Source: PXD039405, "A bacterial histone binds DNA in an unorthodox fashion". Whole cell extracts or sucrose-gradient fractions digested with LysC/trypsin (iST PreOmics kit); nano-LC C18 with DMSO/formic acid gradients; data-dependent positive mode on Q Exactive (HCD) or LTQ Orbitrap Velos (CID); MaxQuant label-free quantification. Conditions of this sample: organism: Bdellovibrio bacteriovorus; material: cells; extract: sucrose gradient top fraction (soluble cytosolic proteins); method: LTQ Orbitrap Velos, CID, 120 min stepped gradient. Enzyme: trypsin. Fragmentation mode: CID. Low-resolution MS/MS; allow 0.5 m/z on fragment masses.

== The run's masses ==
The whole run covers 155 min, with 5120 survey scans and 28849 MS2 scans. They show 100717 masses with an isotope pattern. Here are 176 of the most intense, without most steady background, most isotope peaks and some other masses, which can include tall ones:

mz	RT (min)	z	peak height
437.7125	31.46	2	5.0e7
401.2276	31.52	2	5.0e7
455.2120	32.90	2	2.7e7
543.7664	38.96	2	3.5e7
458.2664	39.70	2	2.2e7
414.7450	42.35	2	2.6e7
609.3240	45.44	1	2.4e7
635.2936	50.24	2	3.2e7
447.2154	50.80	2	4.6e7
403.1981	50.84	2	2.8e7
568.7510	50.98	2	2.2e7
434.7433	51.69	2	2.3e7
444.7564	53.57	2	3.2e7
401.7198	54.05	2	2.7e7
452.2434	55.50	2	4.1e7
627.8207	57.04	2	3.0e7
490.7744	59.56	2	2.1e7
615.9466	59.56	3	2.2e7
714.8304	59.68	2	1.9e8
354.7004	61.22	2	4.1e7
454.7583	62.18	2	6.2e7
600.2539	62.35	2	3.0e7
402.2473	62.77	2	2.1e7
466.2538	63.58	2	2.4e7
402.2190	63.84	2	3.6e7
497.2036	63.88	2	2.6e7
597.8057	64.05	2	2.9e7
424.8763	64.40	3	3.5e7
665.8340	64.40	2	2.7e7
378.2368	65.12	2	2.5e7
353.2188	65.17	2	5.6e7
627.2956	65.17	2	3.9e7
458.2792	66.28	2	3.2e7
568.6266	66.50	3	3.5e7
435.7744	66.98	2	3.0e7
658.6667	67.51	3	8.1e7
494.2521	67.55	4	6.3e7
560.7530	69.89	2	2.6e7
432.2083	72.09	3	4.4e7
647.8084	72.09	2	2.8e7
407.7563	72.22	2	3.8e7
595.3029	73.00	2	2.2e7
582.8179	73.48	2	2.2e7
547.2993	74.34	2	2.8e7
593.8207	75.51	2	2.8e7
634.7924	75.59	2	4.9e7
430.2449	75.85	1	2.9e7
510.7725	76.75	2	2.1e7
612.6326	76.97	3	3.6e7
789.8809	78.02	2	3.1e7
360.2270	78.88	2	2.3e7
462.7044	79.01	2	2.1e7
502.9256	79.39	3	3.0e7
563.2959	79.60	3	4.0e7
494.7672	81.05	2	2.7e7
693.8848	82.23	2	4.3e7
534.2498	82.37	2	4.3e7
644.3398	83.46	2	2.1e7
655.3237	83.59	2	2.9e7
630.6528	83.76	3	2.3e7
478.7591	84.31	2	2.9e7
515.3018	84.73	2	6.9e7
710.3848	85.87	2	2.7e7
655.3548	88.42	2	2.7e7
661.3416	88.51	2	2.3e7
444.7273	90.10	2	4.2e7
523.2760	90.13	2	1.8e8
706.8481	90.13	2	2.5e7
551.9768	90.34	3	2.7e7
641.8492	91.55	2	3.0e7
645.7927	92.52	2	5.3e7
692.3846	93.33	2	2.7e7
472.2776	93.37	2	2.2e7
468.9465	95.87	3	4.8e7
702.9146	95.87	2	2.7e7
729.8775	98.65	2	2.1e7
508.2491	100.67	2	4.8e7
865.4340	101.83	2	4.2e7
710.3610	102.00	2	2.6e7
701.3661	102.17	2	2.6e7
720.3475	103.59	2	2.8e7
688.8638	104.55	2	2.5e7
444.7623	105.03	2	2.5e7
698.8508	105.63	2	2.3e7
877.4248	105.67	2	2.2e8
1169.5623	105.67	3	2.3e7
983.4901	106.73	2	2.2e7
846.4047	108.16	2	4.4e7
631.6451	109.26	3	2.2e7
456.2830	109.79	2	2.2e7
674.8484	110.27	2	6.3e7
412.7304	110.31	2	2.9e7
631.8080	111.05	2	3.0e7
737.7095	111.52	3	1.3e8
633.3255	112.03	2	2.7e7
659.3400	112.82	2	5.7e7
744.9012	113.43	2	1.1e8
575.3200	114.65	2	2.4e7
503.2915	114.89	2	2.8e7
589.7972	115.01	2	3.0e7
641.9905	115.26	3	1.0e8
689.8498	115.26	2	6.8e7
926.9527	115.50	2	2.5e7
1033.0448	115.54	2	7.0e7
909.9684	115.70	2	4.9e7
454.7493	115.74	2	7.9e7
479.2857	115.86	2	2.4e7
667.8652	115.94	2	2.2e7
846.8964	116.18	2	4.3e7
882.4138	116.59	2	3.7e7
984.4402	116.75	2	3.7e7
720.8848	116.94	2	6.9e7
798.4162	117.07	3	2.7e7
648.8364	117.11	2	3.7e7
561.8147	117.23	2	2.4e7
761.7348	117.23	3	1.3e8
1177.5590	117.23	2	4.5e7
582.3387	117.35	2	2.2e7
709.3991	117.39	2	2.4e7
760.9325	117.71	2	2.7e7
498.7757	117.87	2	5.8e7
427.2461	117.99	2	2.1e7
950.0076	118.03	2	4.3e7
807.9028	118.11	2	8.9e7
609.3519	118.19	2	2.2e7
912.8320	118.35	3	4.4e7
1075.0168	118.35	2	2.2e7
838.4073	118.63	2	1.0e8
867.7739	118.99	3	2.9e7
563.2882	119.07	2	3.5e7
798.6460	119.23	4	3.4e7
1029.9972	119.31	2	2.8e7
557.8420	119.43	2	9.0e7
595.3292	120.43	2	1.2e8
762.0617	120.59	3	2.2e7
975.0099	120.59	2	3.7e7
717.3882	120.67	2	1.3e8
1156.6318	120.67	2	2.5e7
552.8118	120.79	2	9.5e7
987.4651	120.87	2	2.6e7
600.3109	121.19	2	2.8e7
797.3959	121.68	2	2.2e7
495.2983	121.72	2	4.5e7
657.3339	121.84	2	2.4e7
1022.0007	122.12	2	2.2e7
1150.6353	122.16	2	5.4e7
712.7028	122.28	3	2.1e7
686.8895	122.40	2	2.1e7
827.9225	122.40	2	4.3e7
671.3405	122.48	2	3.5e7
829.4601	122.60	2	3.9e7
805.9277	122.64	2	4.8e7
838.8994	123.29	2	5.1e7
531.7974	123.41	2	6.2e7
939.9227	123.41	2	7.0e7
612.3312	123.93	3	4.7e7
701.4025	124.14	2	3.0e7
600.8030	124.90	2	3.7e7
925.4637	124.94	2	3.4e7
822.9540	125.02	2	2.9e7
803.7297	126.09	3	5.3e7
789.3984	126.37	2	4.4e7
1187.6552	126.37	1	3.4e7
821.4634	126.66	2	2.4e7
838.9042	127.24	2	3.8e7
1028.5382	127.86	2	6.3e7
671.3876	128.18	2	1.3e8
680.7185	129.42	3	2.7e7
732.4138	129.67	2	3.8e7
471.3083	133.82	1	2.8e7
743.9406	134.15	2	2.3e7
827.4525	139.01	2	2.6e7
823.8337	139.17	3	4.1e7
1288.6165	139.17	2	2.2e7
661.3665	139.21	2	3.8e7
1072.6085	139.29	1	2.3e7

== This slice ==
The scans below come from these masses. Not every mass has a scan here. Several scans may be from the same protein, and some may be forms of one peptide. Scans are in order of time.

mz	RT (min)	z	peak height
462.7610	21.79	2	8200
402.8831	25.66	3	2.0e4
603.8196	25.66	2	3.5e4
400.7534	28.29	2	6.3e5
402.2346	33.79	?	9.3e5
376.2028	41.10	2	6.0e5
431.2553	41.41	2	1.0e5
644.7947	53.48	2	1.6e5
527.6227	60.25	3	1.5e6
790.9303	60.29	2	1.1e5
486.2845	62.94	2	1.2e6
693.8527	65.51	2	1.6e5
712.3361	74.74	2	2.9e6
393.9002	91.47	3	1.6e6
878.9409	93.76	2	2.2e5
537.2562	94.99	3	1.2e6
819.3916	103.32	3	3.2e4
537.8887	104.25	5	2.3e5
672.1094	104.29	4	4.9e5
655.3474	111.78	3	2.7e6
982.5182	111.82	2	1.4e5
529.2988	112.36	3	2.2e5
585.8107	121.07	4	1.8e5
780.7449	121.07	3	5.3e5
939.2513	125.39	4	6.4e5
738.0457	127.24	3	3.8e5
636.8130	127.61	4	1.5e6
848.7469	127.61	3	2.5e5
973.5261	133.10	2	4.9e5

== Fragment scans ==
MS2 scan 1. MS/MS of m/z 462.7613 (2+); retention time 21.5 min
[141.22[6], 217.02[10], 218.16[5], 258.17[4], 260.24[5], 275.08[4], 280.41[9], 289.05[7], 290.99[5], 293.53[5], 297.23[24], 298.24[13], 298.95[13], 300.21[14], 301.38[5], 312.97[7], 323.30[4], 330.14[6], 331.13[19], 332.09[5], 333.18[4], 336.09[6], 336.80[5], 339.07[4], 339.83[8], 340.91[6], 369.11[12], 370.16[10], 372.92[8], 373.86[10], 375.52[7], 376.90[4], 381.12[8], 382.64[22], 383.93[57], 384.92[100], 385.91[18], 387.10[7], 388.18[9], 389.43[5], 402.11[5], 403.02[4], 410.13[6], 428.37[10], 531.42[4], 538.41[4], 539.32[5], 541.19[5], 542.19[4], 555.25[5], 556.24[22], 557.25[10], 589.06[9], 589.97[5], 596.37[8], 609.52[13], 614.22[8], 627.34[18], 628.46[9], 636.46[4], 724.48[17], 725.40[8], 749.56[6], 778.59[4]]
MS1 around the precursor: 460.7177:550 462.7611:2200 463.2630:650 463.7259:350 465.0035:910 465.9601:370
First choice: EAPAKPPSK
Estimated confidence: very high
Annotation:
- y3, 331.13
- y4, 428.37
- y5, 556.24
- y6, 627.34
- y7, 724.48
- b4, 369.11
- y2-NH3, 217.02
- y4-H2O, 410.13
- y5-NH3, 539.32
- y5 isotope, 557.25
- y6 isotope, 628.46
- y7 isotope, 725.40

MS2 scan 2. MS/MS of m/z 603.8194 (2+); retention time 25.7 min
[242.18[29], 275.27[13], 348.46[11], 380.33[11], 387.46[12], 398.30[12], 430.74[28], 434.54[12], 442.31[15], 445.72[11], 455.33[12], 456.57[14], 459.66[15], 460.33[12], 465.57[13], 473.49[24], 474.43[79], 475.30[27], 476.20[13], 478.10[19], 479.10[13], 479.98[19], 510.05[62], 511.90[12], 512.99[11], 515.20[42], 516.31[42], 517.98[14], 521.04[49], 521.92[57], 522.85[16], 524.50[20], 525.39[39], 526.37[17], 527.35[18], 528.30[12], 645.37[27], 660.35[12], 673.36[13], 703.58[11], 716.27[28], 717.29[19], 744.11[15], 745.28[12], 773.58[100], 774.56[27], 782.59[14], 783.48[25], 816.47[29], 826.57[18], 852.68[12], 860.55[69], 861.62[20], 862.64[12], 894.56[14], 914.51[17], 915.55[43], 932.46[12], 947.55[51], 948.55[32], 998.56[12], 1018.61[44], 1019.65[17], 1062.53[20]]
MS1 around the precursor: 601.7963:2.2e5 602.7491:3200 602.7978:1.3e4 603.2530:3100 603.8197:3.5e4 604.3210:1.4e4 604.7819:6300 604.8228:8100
First choice: TSASSGAEQIKK
Estimated confidence: very high
Annotation:
- y2, 275.27
- y4, 516.31
- y5, 645.37
- y6, 716.27
- y7, 773.58
- y7^2+, 387.46
- y8, 860.55
- y8^2+, 430.74
- y9, 947.55
- y9^2+, 474.43
- y10, 1018.61
- y10^2+, 510.05
- b10, 932.46
- b3-H2O, 242.18
- b8-H2O, 673.36
- b10-H2O, 914.51
- y7 isotope, 774.56
- y8 isotope, 861.62
- y9 isotope, 948.55
- y10 isotope, 1019.65

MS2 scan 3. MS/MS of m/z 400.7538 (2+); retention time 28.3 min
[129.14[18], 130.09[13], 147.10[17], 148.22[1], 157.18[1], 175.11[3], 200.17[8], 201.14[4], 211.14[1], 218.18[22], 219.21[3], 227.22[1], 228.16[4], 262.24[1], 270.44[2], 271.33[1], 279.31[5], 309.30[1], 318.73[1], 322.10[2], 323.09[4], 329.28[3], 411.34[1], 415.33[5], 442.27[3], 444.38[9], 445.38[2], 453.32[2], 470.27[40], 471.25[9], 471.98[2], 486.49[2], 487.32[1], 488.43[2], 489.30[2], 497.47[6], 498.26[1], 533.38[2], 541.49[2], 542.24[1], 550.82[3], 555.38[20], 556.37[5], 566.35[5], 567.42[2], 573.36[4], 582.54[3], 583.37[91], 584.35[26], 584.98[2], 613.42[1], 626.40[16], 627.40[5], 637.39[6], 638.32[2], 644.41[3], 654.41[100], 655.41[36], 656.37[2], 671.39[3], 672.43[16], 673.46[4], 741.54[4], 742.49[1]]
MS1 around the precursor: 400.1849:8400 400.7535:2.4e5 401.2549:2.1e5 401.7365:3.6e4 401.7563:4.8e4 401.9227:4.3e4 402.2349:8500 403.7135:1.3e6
First choice: RAEIIAK
Estimated confidence: very high
Annotation:
- y1, 147.10
- y2, 218.18
- y4, 444.38
- y5, 573.36
- y6, 644.41
- b2, 228.16
- b4, 470.27
- b5, 583.37
- b6, 654.41
- b5-NH3, 566.35
- b6-NH3, 637.39
- a3, 329.28
- a4, 442.27
- a1 or y1-H2O, 129.14
- y5-H2O or a5, 555.38
- y6-H2O or a6, 626.40
- y4 isotope, 445.38
- b4 isotope, 471.25
- b5 isotope, 584.35
- b6-NH3 isotope, 638.32
- b6 isotope, 655.41

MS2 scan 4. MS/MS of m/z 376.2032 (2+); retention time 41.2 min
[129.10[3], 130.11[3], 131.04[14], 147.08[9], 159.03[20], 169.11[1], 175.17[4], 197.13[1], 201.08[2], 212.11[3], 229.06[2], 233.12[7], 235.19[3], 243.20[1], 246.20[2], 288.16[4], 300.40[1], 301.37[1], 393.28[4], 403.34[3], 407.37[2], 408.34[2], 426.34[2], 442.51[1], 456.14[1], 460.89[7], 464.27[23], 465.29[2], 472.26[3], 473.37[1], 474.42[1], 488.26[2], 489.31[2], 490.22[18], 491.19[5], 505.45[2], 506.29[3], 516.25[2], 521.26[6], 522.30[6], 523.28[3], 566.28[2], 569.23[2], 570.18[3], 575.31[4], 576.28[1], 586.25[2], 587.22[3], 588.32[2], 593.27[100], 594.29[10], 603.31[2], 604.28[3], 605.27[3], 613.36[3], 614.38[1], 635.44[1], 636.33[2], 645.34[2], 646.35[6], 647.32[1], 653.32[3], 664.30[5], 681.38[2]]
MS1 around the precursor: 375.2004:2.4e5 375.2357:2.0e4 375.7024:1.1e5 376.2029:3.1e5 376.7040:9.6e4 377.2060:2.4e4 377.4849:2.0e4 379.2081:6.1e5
First choice: SAEAFVK
Estimated confidence: very high
Annotation:
- y1, 147.08
- y3, 393.28
- y4, 464.27
- y5, 593.27
- y6, 664.30
- b2, 159.03
- b3, 288.16
- b5, 506.29
- b6, 605.27
- y1-H2O, 129.10
- y1-NH3, 130.11
- y5-H2O, 575.31
- y6-H2O, 646.35
- b5-H2O, 488.26
- b6-H2O, 587.22
- a2, 131.04
- y4 isotope, 465.29
- b6-H2O isotope, 588.32
- y5 isotope, 594.29

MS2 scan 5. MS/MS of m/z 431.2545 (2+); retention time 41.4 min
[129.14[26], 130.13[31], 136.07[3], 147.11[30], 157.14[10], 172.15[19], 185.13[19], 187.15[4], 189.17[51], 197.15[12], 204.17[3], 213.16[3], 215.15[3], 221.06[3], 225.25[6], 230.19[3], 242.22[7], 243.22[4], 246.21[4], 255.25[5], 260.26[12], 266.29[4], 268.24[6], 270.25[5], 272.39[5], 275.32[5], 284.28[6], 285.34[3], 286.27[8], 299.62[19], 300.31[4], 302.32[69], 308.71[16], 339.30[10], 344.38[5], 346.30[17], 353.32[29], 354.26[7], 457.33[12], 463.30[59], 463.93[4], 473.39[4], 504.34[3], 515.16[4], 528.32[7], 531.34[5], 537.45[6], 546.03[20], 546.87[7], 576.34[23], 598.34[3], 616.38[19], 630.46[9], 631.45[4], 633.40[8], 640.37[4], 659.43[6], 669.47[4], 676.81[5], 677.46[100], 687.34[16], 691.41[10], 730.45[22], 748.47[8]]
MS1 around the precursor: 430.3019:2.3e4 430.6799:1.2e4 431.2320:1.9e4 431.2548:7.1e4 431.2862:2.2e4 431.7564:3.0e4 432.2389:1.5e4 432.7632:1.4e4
First choice: LATISTAGK
Estimated confidence: high
Annotation:
- y1, 147.11
- y2, 204.17
- y3, 275.32
- y5, 463.30
- y6, 576.34
- y7, 677.46
- y7^2+, 339.30
- y8, 748.47
- b2, 185.13
- b3, 286.27
- y1-H2O, 129.14
- y1-NH3, 130.13
- y2-NH3, 187.15
- y7-H2O, 659.43
- y8-H2O, 730.45
- b3-H2O, 268.24
- b7-H2O, 640.37
- a2, 157.14

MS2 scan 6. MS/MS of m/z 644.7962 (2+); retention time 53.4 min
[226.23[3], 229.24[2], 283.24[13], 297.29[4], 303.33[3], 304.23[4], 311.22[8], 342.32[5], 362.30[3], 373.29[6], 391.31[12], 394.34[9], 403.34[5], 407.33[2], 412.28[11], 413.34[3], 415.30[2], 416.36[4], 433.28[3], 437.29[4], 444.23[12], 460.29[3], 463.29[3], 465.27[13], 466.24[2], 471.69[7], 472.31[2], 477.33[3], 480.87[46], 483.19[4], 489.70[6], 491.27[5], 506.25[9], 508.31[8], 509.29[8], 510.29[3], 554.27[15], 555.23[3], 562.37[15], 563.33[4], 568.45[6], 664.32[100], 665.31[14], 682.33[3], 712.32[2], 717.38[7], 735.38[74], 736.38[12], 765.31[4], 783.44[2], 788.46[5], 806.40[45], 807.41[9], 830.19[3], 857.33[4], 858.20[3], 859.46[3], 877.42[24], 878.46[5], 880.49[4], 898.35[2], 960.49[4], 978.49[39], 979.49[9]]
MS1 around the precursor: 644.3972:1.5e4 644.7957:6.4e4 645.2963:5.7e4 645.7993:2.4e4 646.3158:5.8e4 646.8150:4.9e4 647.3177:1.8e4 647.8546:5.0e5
First choice: FYTAAAGTDSER
Estimated confidence: very high
Annotation:
- y2, 304.23
- y3, 391.31
- y4, 506.25
- y6, 664.32
- y7, 735.38
- y8, 806.40
- y9, 877.42
- y10, 978.49
- b2, 311.22
- b3, 412.28
- b4, 483.19
- b5, 554.27
- b7, 682.33
- b8, 783.44
- b9, 898.35
- y3-H2O, 373.29
- y7-H2O, 717.38
- y8-H2O, 788.46
- y9-H2O, 859.46
- y10-H2O, 960.49
- y10-H2O^2+, 480.87
- y11-H2O^2+, 562.37
- b3-H2O, 394.34
- b4-H2O, 465.27
- b8-H2O, 765.31
- b9-H2O, 880.49
- a2, 283.24
- b3 isotope, 413.34
- b5 isotope, 555.23
- y6 isotope, 665.31
- y7 isotope, 736.38
- y8 isotope, 807.41
- y9 isotope, 878.46
- y10 isotope, 979.49

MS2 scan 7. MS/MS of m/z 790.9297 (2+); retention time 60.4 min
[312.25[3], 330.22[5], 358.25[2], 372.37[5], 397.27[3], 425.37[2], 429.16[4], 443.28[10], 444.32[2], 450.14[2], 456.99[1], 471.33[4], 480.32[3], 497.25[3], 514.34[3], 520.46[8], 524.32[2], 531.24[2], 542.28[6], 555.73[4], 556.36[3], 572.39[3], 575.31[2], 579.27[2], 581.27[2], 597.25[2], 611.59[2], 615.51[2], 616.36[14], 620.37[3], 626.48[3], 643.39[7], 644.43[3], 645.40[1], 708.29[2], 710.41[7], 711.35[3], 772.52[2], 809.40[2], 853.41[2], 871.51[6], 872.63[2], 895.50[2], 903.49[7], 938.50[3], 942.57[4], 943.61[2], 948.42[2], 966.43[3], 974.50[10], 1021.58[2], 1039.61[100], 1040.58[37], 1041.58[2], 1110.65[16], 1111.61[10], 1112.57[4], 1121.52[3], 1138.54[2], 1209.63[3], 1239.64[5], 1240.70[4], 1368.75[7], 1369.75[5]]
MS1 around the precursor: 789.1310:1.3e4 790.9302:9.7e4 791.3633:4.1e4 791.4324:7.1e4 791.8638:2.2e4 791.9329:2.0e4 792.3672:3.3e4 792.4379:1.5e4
First choice: LVEEAPAVEAEAPKK
Estimated confidence: very high
Annotation:
- y3, 372.37
- y5, 572.39
- y6, 643.39
- y7, 772.52
- y8, 871.51
- y9, 942.57
- y10, 1039.61
- y10^2+, 520.46
- y11, 1110.65
- y12, 1239.64
- y12^2+, 620.37
- y13, 1368.75
- b4, 471.33
- b5, 542.28
- b7, 710.41
- b9, 938.50
- b12, 1209.63
- y4-H2O, 425.37
- y10-H2O, 1021.58
- b5-H2O, 524.32
- a5, 514.34
- y4 or a4, 443.28
- y6 isotope, 644.43
- b7 isotope, 711.35
- y8 isotope, 872.63
- y9 isotope, 943.61
- y10 isotope, 1040.58
- y11 isotope, 1111.61
- y12 isotope, 1240.70
- y13 isotope, 1369.75

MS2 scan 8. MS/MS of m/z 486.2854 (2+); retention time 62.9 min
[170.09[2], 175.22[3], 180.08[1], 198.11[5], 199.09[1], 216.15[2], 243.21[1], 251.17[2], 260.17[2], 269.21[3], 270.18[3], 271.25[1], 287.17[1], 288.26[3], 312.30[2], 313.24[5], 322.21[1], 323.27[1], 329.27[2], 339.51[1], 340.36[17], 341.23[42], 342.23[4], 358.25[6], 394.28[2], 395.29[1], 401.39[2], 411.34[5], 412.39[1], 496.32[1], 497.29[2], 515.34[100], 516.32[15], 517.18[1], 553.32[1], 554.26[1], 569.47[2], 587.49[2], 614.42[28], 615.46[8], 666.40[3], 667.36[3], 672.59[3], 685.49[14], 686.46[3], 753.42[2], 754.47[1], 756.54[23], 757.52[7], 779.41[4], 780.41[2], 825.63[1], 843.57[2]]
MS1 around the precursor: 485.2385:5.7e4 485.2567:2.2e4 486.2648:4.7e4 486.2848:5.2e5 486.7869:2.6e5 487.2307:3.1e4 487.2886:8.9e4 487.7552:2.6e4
First choice: QSAAVGGLIR
Estimated confidence: very high
Annotation:
- y1, 175.22
- y2, 288.26
- y5, 515.34
- y6, 614.42
- y7, 685.49
- y8, 756.54
- b4, 358.25
- b2-H2O, 198.11
- b3-H2O, 269.21
- b4-H2O, 340.36
- b4-NH3, 341.23
- b6-NH3, 497.29
- b8-H2O, 666.40
- b9-H2O, 779.41
- y5 isotope, 516.32
- y6 isotope, 615.46
- y7 isotope, 686.46
- y8 isotope, 757.52

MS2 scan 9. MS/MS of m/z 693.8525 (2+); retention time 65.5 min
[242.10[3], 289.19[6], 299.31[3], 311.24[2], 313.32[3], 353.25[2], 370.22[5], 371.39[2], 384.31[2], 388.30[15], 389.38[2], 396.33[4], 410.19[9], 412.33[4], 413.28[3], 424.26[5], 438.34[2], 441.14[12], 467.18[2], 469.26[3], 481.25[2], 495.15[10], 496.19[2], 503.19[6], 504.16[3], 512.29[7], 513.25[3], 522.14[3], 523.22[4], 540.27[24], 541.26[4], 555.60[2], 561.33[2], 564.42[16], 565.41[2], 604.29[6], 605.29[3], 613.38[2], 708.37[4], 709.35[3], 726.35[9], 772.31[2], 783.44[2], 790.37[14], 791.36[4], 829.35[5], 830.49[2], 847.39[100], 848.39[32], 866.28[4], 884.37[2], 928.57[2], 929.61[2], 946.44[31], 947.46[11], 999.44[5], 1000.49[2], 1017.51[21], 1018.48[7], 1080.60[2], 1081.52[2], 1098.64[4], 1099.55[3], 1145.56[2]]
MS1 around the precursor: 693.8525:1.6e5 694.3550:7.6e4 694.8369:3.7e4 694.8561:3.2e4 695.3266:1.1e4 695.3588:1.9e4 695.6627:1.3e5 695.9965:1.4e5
First choice: AGIQAVGEGTDVGGR
Estimated confidence: very high
Annotation:
- y3, 289.19
- y4, 388.30
- y5, 503.19
- y6, 604.29
- y8, 790.37
- y9, 847.39
- y10, 946.44
- y11, 1017.51
- y12, 1145.56
- b3, 242.10
- b5, 441.14
- b6, 540.27
- b8, 726.35
- b9, 783.44
- b10, 884.37
- b12, 1098.64
- y8-H2O, 772.31
- y9-H2O, 829.35
- y12-H2O^2+, 564.42
- b4-NH3, 353.25
- b6-NH3, 523.22
- b8-H2O, 708.37
- b12-H2O, 1080.60
- a6, 512.29
- y4 isotope, 389.38
- y5 isotope, 504.16
- b6 isotope, 541.26
- y6 isotope, 605.29
- y8 isotope, 791.36
- y9-H2O isotope, 830.49
- y9 isotope, 848.39
- y10 isotope, 947.46
- y11 isotope, 1018.48
- b12 isotope, 1099.55

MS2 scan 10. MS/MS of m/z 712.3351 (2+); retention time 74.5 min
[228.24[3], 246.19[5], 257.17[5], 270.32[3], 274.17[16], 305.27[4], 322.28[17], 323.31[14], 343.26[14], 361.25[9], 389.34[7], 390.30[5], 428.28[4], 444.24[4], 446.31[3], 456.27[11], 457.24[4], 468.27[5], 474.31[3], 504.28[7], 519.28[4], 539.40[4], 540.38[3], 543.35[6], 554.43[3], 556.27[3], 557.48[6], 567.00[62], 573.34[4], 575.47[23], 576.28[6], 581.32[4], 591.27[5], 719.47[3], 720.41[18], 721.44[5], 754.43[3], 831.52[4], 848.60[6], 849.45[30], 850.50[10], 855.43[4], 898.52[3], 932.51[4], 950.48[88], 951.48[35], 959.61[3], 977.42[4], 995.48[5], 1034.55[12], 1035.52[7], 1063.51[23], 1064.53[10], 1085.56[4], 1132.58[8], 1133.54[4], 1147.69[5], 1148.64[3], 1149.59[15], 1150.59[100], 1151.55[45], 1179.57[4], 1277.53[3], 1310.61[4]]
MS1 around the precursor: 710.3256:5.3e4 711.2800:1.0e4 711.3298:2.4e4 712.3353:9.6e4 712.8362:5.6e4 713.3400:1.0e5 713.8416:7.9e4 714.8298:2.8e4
First choice: IC(cam)SITEESDLEK
Estimated confidence: very high
Annotation:
- y3, 389.34
- y4, 504.28
- y5, 591.27
- y6, 720.41
- y7, 849.45
- y8, 950.48
- y9, 1063.51
- y10, 1150.59
- y11, 1310.61
- b2, 274.17
- b3, 361.25
- b4, 474.31
- b5, 575.47
- b9, 1035.52
- b11, 1277.53
- y5-H2O, 573.34
- y7-H2O, 831.52
- y8-H2O, 932.51
- y10-H2O, 1132.58
- y10-H2O^2+, 567.00
- b2-NH3, 257.17
- b3-H2O, 343.26
- b4-H2O, 456.27
- b5-H2O, 557.48
- a2, 246.19
- a4, 446.31
- b5 isotope, 576.28
- y6 isotope, 721.44
- y7 isotope, 850.50
- y8 isotope, 951.48
- y9 isotope, 1064.53
- y10 isotope, 1151.55

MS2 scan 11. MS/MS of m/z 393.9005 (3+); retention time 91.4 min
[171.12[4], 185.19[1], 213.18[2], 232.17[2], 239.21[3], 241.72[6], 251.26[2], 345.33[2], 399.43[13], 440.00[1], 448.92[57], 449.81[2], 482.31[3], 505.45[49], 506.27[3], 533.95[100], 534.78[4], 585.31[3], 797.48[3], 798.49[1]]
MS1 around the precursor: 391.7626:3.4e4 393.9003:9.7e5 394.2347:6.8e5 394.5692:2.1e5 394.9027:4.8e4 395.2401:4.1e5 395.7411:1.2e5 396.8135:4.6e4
First choice: IGIVSDIHIGR
Estimated confidence: very high
Annotation:
- y2, 232.17
- y3, 345.33
- y4, 482.31
- y4^2+, 241.72
- y7, 797.48
- y7^2+, 399.43
- y8^2+, 448.92
- y9^2+, 505.45
- y10^2+, 533.95
- b2, 171.12
- b6, 585.31
- y7 isotope, 798.49

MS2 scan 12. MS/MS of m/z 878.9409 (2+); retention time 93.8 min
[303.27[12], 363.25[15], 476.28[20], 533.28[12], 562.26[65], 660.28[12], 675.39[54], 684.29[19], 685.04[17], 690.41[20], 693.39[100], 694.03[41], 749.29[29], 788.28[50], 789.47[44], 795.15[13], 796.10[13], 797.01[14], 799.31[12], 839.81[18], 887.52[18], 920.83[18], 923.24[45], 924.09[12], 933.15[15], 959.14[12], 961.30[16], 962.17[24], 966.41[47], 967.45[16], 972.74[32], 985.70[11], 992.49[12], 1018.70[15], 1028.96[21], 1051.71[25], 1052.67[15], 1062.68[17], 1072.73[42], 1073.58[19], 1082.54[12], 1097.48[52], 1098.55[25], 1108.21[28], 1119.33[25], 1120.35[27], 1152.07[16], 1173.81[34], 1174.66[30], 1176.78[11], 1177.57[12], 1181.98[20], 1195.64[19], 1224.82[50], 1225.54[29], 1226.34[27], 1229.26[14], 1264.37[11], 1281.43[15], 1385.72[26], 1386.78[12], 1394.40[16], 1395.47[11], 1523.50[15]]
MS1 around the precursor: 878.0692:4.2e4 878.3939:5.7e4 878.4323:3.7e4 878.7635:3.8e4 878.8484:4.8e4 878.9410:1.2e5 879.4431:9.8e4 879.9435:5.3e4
First choice: EIEPNTGEVIIGSDQR
Estimated confidence: very high
Annotation:
- y2, 303.27
- y5, 562.26
- y6, 675.39
- y7, 788.28
- y8, 887.52
- y10, 1073.58
- y11, 1174.66
- y13, 1385.72
- y13^2+, 693.39
- b6, 684.29
- b10, 1082.54
- b11, 1195.64
- b11-H2O, 1177.57
- y13 isotope, 1386.78

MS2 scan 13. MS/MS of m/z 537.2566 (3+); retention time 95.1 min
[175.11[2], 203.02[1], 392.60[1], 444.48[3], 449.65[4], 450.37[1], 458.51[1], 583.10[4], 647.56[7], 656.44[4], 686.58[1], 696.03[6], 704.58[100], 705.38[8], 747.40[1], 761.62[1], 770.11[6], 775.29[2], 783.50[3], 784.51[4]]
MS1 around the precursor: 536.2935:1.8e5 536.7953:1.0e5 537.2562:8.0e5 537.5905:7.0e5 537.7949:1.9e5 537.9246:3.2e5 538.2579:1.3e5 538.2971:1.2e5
First choice: AMNEDEVIERFEK
Estimated confidence: high
Annotation:
- y9^2+, 583.10
- y10^2+, 647.56
- y11^2+, 704.58
- y12^2+, 770.11

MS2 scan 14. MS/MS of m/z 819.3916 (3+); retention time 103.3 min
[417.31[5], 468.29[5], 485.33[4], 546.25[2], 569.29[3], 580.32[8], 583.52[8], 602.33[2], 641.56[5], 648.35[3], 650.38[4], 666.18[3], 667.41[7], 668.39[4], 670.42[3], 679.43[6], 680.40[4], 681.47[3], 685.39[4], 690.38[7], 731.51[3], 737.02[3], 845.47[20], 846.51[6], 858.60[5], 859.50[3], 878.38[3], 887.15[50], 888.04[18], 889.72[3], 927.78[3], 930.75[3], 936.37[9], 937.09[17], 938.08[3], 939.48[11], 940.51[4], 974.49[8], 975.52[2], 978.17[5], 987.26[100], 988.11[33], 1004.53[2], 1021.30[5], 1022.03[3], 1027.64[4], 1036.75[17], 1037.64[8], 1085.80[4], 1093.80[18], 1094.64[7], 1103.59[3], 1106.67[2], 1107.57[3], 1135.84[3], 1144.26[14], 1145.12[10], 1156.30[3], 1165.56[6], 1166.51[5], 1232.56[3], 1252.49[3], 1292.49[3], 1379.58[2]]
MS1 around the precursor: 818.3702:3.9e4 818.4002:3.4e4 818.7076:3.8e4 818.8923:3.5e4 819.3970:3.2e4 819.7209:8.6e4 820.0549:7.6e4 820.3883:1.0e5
First choice: none found

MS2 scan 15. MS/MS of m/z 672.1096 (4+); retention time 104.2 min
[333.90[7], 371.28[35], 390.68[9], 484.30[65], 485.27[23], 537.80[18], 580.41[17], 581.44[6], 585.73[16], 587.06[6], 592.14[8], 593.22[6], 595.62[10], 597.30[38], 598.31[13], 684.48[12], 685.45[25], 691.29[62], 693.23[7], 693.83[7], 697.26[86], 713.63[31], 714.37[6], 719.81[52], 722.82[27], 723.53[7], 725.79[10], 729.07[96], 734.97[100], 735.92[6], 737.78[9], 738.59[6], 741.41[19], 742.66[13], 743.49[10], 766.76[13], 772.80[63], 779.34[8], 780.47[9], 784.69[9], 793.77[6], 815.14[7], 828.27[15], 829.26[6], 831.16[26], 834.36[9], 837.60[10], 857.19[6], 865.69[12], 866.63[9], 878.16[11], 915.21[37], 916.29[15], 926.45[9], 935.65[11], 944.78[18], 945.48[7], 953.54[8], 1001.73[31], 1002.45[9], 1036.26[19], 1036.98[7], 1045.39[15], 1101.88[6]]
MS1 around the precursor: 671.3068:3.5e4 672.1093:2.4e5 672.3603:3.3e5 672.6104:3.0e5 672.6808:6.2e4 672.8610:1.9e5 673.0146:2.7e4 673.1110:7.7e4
First choice: YGLIHEDGHHLLVTSGTGNSILPVR
Estimated confidence: very high
Annotation:
- y3, 371.28
- y4, 484.30
- y5, 597.30
- y6, 684.48
- b12^2+, 693.23
- b14^2+, 793.77
- b16^2+, 865.69
- b18^2+, 944.78
- b19^2+, 1001.73
- b20^2+, 1045.39
- b20^3+, 697.26
- b21^2+, 1101.88
- b21^3+, 734.97
- b22^3+, 772.80
- y7-H2O, 780.47
- b18-H2O^2+, 935.65
- b10^2+ or y5-NH3, 580.41
- y4 isotope, 485.27
- y5 isotope, 598.31

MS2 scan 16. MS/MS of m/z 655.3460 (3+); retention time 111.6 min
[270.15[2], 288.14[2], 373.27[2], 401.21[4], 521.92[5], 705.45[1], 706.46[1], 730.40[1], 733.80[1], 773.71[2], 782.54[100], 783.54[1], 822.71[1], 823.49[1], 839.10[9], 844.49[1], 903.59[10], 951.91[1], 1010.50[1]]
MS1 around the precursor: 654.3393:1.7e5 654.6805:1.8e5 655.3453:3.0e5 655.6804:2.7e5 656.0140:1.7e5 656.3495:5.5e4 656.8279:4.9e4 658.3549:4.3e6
First choice: ASEIPSIAITHNPDVFPR
Estimated confidence: high
Annotation:
- y14^2+, 782.54
- y14^3+, 521.92
- y15^2+, 839.10
- y16^2+, 903.59
- b3, 288.14
- b3-H2O, 270.15
- a4, 373.27

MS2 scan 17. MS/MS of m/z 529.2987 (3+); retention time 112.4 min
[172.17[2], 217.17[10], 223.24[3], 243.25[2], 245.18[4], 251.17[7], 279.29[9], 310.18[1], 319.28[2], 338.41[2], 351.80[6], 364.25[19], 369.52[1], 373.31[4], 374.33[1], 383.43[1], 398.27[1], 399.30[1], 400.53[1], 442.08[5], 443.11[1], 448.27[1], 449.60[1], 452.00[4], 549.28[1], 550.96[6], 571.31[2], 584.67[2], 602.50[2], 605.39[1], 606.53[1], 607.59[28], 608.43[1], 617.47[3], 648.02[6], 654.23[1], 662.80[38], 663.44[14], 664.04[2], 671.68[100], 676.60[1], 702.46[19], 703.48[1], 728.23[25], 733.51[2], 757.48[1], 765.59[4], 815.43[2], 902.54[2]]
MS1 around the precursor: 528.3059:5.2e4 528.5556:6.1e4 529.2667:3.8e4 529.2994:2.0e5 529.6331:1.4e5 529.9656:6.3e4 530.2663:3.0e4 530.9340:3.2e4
First choice: MIQLVVHYVELNK
Estimated confidence: very high
Annotation:
- y6, 765.59
- y7^2+, 452.00
- y9^2+, 550.96
- y10^2+, 607.59
- y11^2+, 671.68
- y12^2+, 728.23
- b2, 245.18
- b3, 373.31
- b11^2+, 663.44
- a2, 217.17

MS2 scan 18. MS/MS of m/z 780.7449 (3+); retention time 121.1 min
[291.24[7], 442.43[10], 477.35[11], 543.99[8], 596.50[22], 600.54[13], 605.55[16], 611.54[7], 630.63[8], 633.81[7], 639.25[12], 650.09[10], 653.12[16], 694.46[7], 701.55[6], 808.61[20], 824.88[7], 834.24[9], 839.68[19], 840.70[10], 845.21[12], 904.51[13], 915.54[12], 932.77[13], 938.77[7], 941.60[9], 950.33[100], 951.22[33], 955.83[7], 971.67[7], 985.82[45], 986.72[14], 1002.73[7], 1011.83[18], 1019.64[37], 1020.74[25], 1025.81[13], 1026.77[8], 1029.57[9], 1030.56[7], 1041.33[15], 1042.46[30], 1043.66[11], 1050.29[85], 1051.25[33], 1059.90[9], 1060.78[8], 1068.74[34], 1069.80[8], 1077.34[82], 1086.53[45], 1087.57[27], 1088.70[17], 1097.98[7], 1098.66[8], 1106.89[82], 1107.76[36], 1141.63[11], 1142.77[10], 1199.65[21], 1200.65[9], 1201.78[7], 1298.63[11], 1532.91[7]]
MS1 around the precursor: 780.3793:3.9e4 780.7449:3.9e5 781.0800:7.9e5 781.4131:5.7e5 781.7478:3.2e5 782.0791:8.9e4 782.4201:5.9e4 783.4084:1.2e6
First choice: KLEAPLGVYAVLGNHDWWSGK
Estimated confidence: very high
Annotation:
- y3, 291.24
- y4, 477.35
- y7, 915.54
- y8, 1029.57
- y9, 1086.53
- y9^2+, 543.99
- y10, 1199.65
- y10^2+, 600.54
- y11, 1298.63
- y11^2+, 650.09
- y13, 1532.91
- y15^2+, 845.21
- y17^2+, 950.33
- y17^3+, 633.81
- y18^2+, 985.82
- y19^2+, 1050.29
- y20^2+, 1106.89
- b4, 442.43
- b8, 808.61
- b9, 971.67
- b10, 1042.46
- b11, 1141.63
- b16^2+, 839.68
- b17^2+, 932.77
- b18^2+, 1025.81
- y8 isotope, 1030.56
- b10 isotope, 1043.66
- y9 isotope, 1087.57
- b11 isotope, 1142.77
- y10 isotope, 1200.65

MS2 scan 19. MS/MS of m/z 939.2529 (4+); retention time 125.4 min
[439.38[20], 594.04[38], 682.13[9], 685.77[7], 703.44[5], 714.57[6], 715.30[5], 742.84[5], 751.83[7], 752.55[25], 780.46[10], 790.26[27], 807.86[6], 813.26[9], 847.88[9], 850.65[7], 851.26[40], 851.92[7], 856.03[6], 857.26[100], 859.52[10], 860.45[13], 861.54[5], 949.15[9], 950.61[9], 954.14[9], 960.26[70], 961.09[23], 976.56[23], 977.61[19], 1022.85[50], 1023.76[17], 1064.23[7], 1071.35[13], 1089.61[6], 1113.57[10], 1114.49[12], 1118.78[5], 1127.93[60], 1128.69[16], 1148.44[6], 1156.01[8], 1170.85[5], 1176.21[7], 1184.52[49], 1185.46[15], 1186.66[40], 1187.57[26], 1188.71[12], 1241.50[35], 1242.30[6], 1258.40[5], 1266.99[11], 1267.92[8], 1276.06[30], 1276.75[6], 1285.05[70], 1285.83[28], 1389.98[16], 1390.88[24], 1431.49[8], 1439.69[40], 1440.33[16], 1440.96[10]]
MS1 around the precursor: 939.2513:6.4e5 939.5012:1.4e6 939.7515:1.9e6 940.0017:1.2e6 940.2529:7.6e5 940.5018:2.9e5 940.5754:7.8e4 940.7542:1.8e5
First choice: IPSDISLVLAGHTHGGQVNFPIINSPIVPSQFQDR
Estimated confidence: very high
Annotation:
- y6, 780.46
- y7^2+, 439.38
- y8, 976.56
- y9, 1089.61
- y10, 1186.66
- y10^2+, 594.04
- y15^2+, 856.03
- y23^3+, 851.26
- b19^2+, 949.15
- b20^2+, 1022.85
- b20^3+, 682.13
- b21^2+, 1071.35
- b21^3+, 714.57
- b22^2+, 1127.93
- b23^2+, 1184.52
- b24^2+, 1241.50
- b25^2+, 1285.05
- b25^3+, 857.26
- b27^2+, 1389.98
- b28^2+, 1439.69
- b28^3+, 960.26
- y7-H2O, 859.52
- y7-NH3, 860.45
- b22-H2O^2+, 1118.78
- y23^2+ or b25-H2O^2+, 1276.06
- y7-NH3 isotope, 861.54
- y10 isotope, 1187.57

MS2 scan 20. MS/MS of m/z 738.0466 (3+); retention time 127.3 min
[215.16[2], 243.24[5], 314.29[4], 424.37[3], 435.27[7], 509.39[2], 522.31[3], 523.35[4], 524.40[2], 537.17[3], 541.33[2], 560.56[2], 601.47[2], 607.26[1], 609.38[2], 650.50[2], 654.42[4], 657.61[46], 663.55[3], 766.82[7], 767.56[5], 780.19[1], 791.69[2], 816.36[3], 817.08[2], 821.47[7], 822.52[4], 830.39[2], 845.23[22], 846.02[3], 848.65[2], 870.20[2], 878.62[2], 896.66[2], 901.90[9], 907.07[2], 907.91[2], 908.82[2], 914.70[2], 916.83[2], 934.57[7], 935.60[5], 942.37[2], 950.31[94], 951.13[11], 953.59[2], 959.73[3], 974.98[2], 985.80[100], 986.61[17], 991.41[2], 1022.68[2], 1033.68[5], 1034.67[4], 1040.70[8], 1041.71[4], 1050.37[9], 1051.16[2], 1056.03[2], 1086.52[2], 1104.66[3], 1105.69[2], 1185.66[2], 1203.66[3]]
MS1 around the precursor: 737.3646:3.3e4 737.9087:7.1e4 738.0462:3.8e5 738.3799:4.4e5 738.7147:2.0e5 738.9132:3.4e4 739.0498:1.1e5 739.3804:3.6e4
Relative to scan 18, this peptide measures about 128.09 Da lighter. The peaks in common include scan 18's y9, y15^2+, y17^2+, y18^2+ and y19^2+. Shifted by that mass: scan 18's b4 to 314.29 (b3 here).
First choice: LEAPLGVYAVLGNHDWWSGK
Estimated confidence: very high
Annotation:
- y9, 1086.52
- y14^2+, 816.36
- y15^2+, 845.23
- y16^2+, 901.90
- y17^2+, 950.31
- y18^2+, 985.80
- y18^3+, 657.61
- y19^2+, 1050.37
- b2, 243.24
- b3, 314.29
- b19^2+, 1033.68

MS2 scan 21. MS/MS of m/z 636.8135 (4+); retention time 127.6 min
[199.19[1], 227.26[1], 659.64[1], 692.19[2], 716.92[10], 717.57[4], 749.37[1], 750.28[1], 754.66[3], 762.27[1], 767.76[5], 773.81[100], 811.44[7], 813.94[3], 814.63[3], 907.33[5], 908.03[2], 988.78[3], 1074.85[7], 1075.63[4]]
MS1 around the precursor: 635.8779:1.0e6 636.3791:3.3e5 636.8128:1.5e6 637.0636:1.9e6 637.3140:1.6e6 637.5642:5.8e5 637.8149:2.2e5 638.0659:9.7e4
First choice: LIGLGDYWEDEHLWDYIAAHK
Estimated confidence: high
Annotation:
- y13^2+, 813.94
- y14^2+, 907.33
- y15^2+, 988.78
- y17^2+, 1074.85
- y17^3+, 716.92
- y18^3+, 754.66
- y19^3+, 773.81
- y20^3+, 811.44
- b2, 227.26

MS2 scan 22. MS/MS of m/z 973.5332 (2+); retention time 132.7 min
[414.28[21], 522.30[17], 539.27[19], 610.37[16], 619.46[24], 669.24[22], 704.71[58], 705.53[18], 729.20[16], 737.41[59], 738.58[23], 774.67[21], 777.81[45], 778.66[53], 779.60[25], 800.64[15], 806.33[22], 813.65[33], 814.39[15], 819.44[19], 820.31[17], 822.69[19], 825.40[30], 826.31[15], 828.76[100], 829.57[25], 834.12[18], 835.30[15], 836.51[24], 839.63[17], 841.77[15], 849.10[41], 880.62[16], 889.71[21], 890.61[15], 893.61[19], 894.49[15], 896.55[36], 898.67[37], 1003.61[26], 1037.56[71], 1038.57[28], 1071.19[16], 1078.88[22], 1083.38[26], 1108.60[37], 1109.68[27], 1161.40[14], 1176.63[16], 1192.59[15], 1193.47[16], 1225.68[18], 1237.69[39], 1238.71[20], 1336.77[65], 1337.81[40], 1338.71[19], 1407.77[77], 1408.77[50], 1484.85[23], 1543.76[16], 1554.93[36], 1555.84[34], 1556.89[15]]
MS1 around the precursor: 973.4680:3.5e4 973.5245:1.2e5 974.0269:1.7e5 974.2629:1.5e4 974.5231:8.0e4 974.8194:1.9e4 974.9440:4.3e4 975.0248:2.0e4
First choice: FRVPPEVVIAEVAFTSAN
Estimated confidence: high
Annotation:
- y5, 539.27
- y15, 1543.76
- b7, 825.40
- b9, 1037.56
- b10, 1108.60
- b11, 1237.69
- b11^2+, 619.46
- b12, 1336.77
- b13, 1407.77
- b14, 1554.93
- a8, 896.55
- b7 isotope, 826.31
- b9 isotope, 1038.57
- b10 isotope, 1109.68
- b11 isotope, 1238.71
- b12 isotope, 1337.81
- b13 isotope, 1408.77
- b14 isotope, 1555.84

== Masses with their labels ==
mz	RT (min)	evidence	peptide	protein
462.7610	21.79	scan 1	EAPAKPPSK	PilQ
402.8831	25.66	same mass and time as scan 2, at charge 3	TSASSGAEQIKK	PilQ
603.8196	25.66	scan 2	TSASSGAEQIKK	PilQ
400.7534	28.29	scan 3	RAEIIAK	PilQ
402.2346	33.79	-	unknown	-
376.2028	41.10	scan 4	SAEAFVK	Phosphoesterase (Q6MHN7)
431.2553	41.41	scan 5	LATISTAGK	Cell wall surface anchor family protein (Q6MNC5)
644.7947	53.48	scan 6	FYTAAAGTDSER	Cell wall surface anchor family protein (Q6MNC5)
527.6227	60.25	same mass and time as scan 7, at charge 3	LVEEAPAVEAEAPKK	Uncharacterized protein (Q6MPA7)
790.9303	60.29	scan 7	LVEEAPAVEAEAPKK	Uncharacterized protein (Q6MPA7)
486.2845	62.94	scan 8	QSAAVGGLIR	PilQ
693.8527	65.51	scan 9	AGIQAVGEGTDVGGR	Cell wall surface anchor family protein (Q6MNC5)
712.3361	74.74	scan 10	IC(cam)SITEESDLEK	DUF4375 domain-containing protein (Q6MMH9)
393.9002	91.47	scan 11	IGIVSDIHIGR	Phosphoesterase (Q6MHN7)
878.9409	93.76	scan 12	EIEPNTGEVIIGSDQR	Probable ATP-binding protein YbiT (Q6MHB3)
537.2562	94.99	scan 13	AMNEDEVIERFEK	DUF4375 domain-containing protein (Q6MMH9)
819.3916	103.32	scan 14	unknown	-
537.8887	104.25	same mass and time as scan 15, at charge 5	YGLIHEDGHHLLVTSGTGNSILPVR	Phosphoesterase (Q6MHN7)
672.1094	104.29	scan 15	YGLIHEDGHHLLVTSGTGNSILPVR	Phosphoesterase (Q6MHN7)
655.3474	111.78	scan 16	ASEIPSIAITHNPDVFPR	Phosphoesterase (Q6MHN7)
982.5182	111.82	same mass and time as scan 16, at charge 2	ASEIPSIAITHNPDVFPR	Phosphoesterase (Q6MHN7)
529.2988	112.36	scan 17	MIQLVVHYVELNK	PilQ
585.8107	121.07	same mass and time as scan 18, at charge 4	KLEAPLGVYAVLGNHDWWSGK	Phosphoesterase (Q6MHN7)
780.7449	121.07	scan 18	KLEAPLGVYAVLGNHDWWSGK	Phosphoesterase (Q6MHN7)
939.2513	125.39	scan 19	IPSDISLVLAGHTHGGQVNFPIINSPIVPSQFQDR	Phosphoesterase (Q6MHN7)
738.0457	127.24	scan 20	LEAPLGVYAVLGNHDWWSGK	Phosphoesterase (Q6MHN7)
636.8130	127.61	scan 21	LIGLGDYWEDEHLWDYIAAHK	Phosphoesterase (Q6MHN7)
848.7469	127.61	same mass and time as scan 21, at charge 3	LIGLGDYWEDEHLWDYIAAHK	Phosphoesterase (Q6MHN7)
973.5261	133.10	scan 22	FRVPPEVVIAEVAFTSAN	Phosphoesterase (Q6MHN7)

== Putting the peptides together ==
- Scans 1, 2, 3, 8 and 17: 5 peptides of Putative pilus assembly transmembrane protein (PilQ, Q6MRH2). These scans cover residues 225-231, 266-287, 440-449 and 492-503 of its 509 residues.
- Scans 4, 11, 15, 16, 18, 19, 20, 21 and 22: 9 peptides of Phosphoesterase (Bd3503, Q6MHN7). These scans cover residues 52-62, 96-102, 109-129, 160-233 and 236-278 of its 278 residues.
- Scans 5, 6 and 9: 3 peptides of Cell wall surface anchor family protein (Bd1334, Q6MNC5). These scans cover residues 331-339, 834-845 and 881-895 of its 1151 residues.
- Scans 10 and 13: 2 peptides of DUF4375 domain-containing protein (Bd1651, Q6MMH9). These scans cover residues 16-27 and 78-90 of its 172 residues.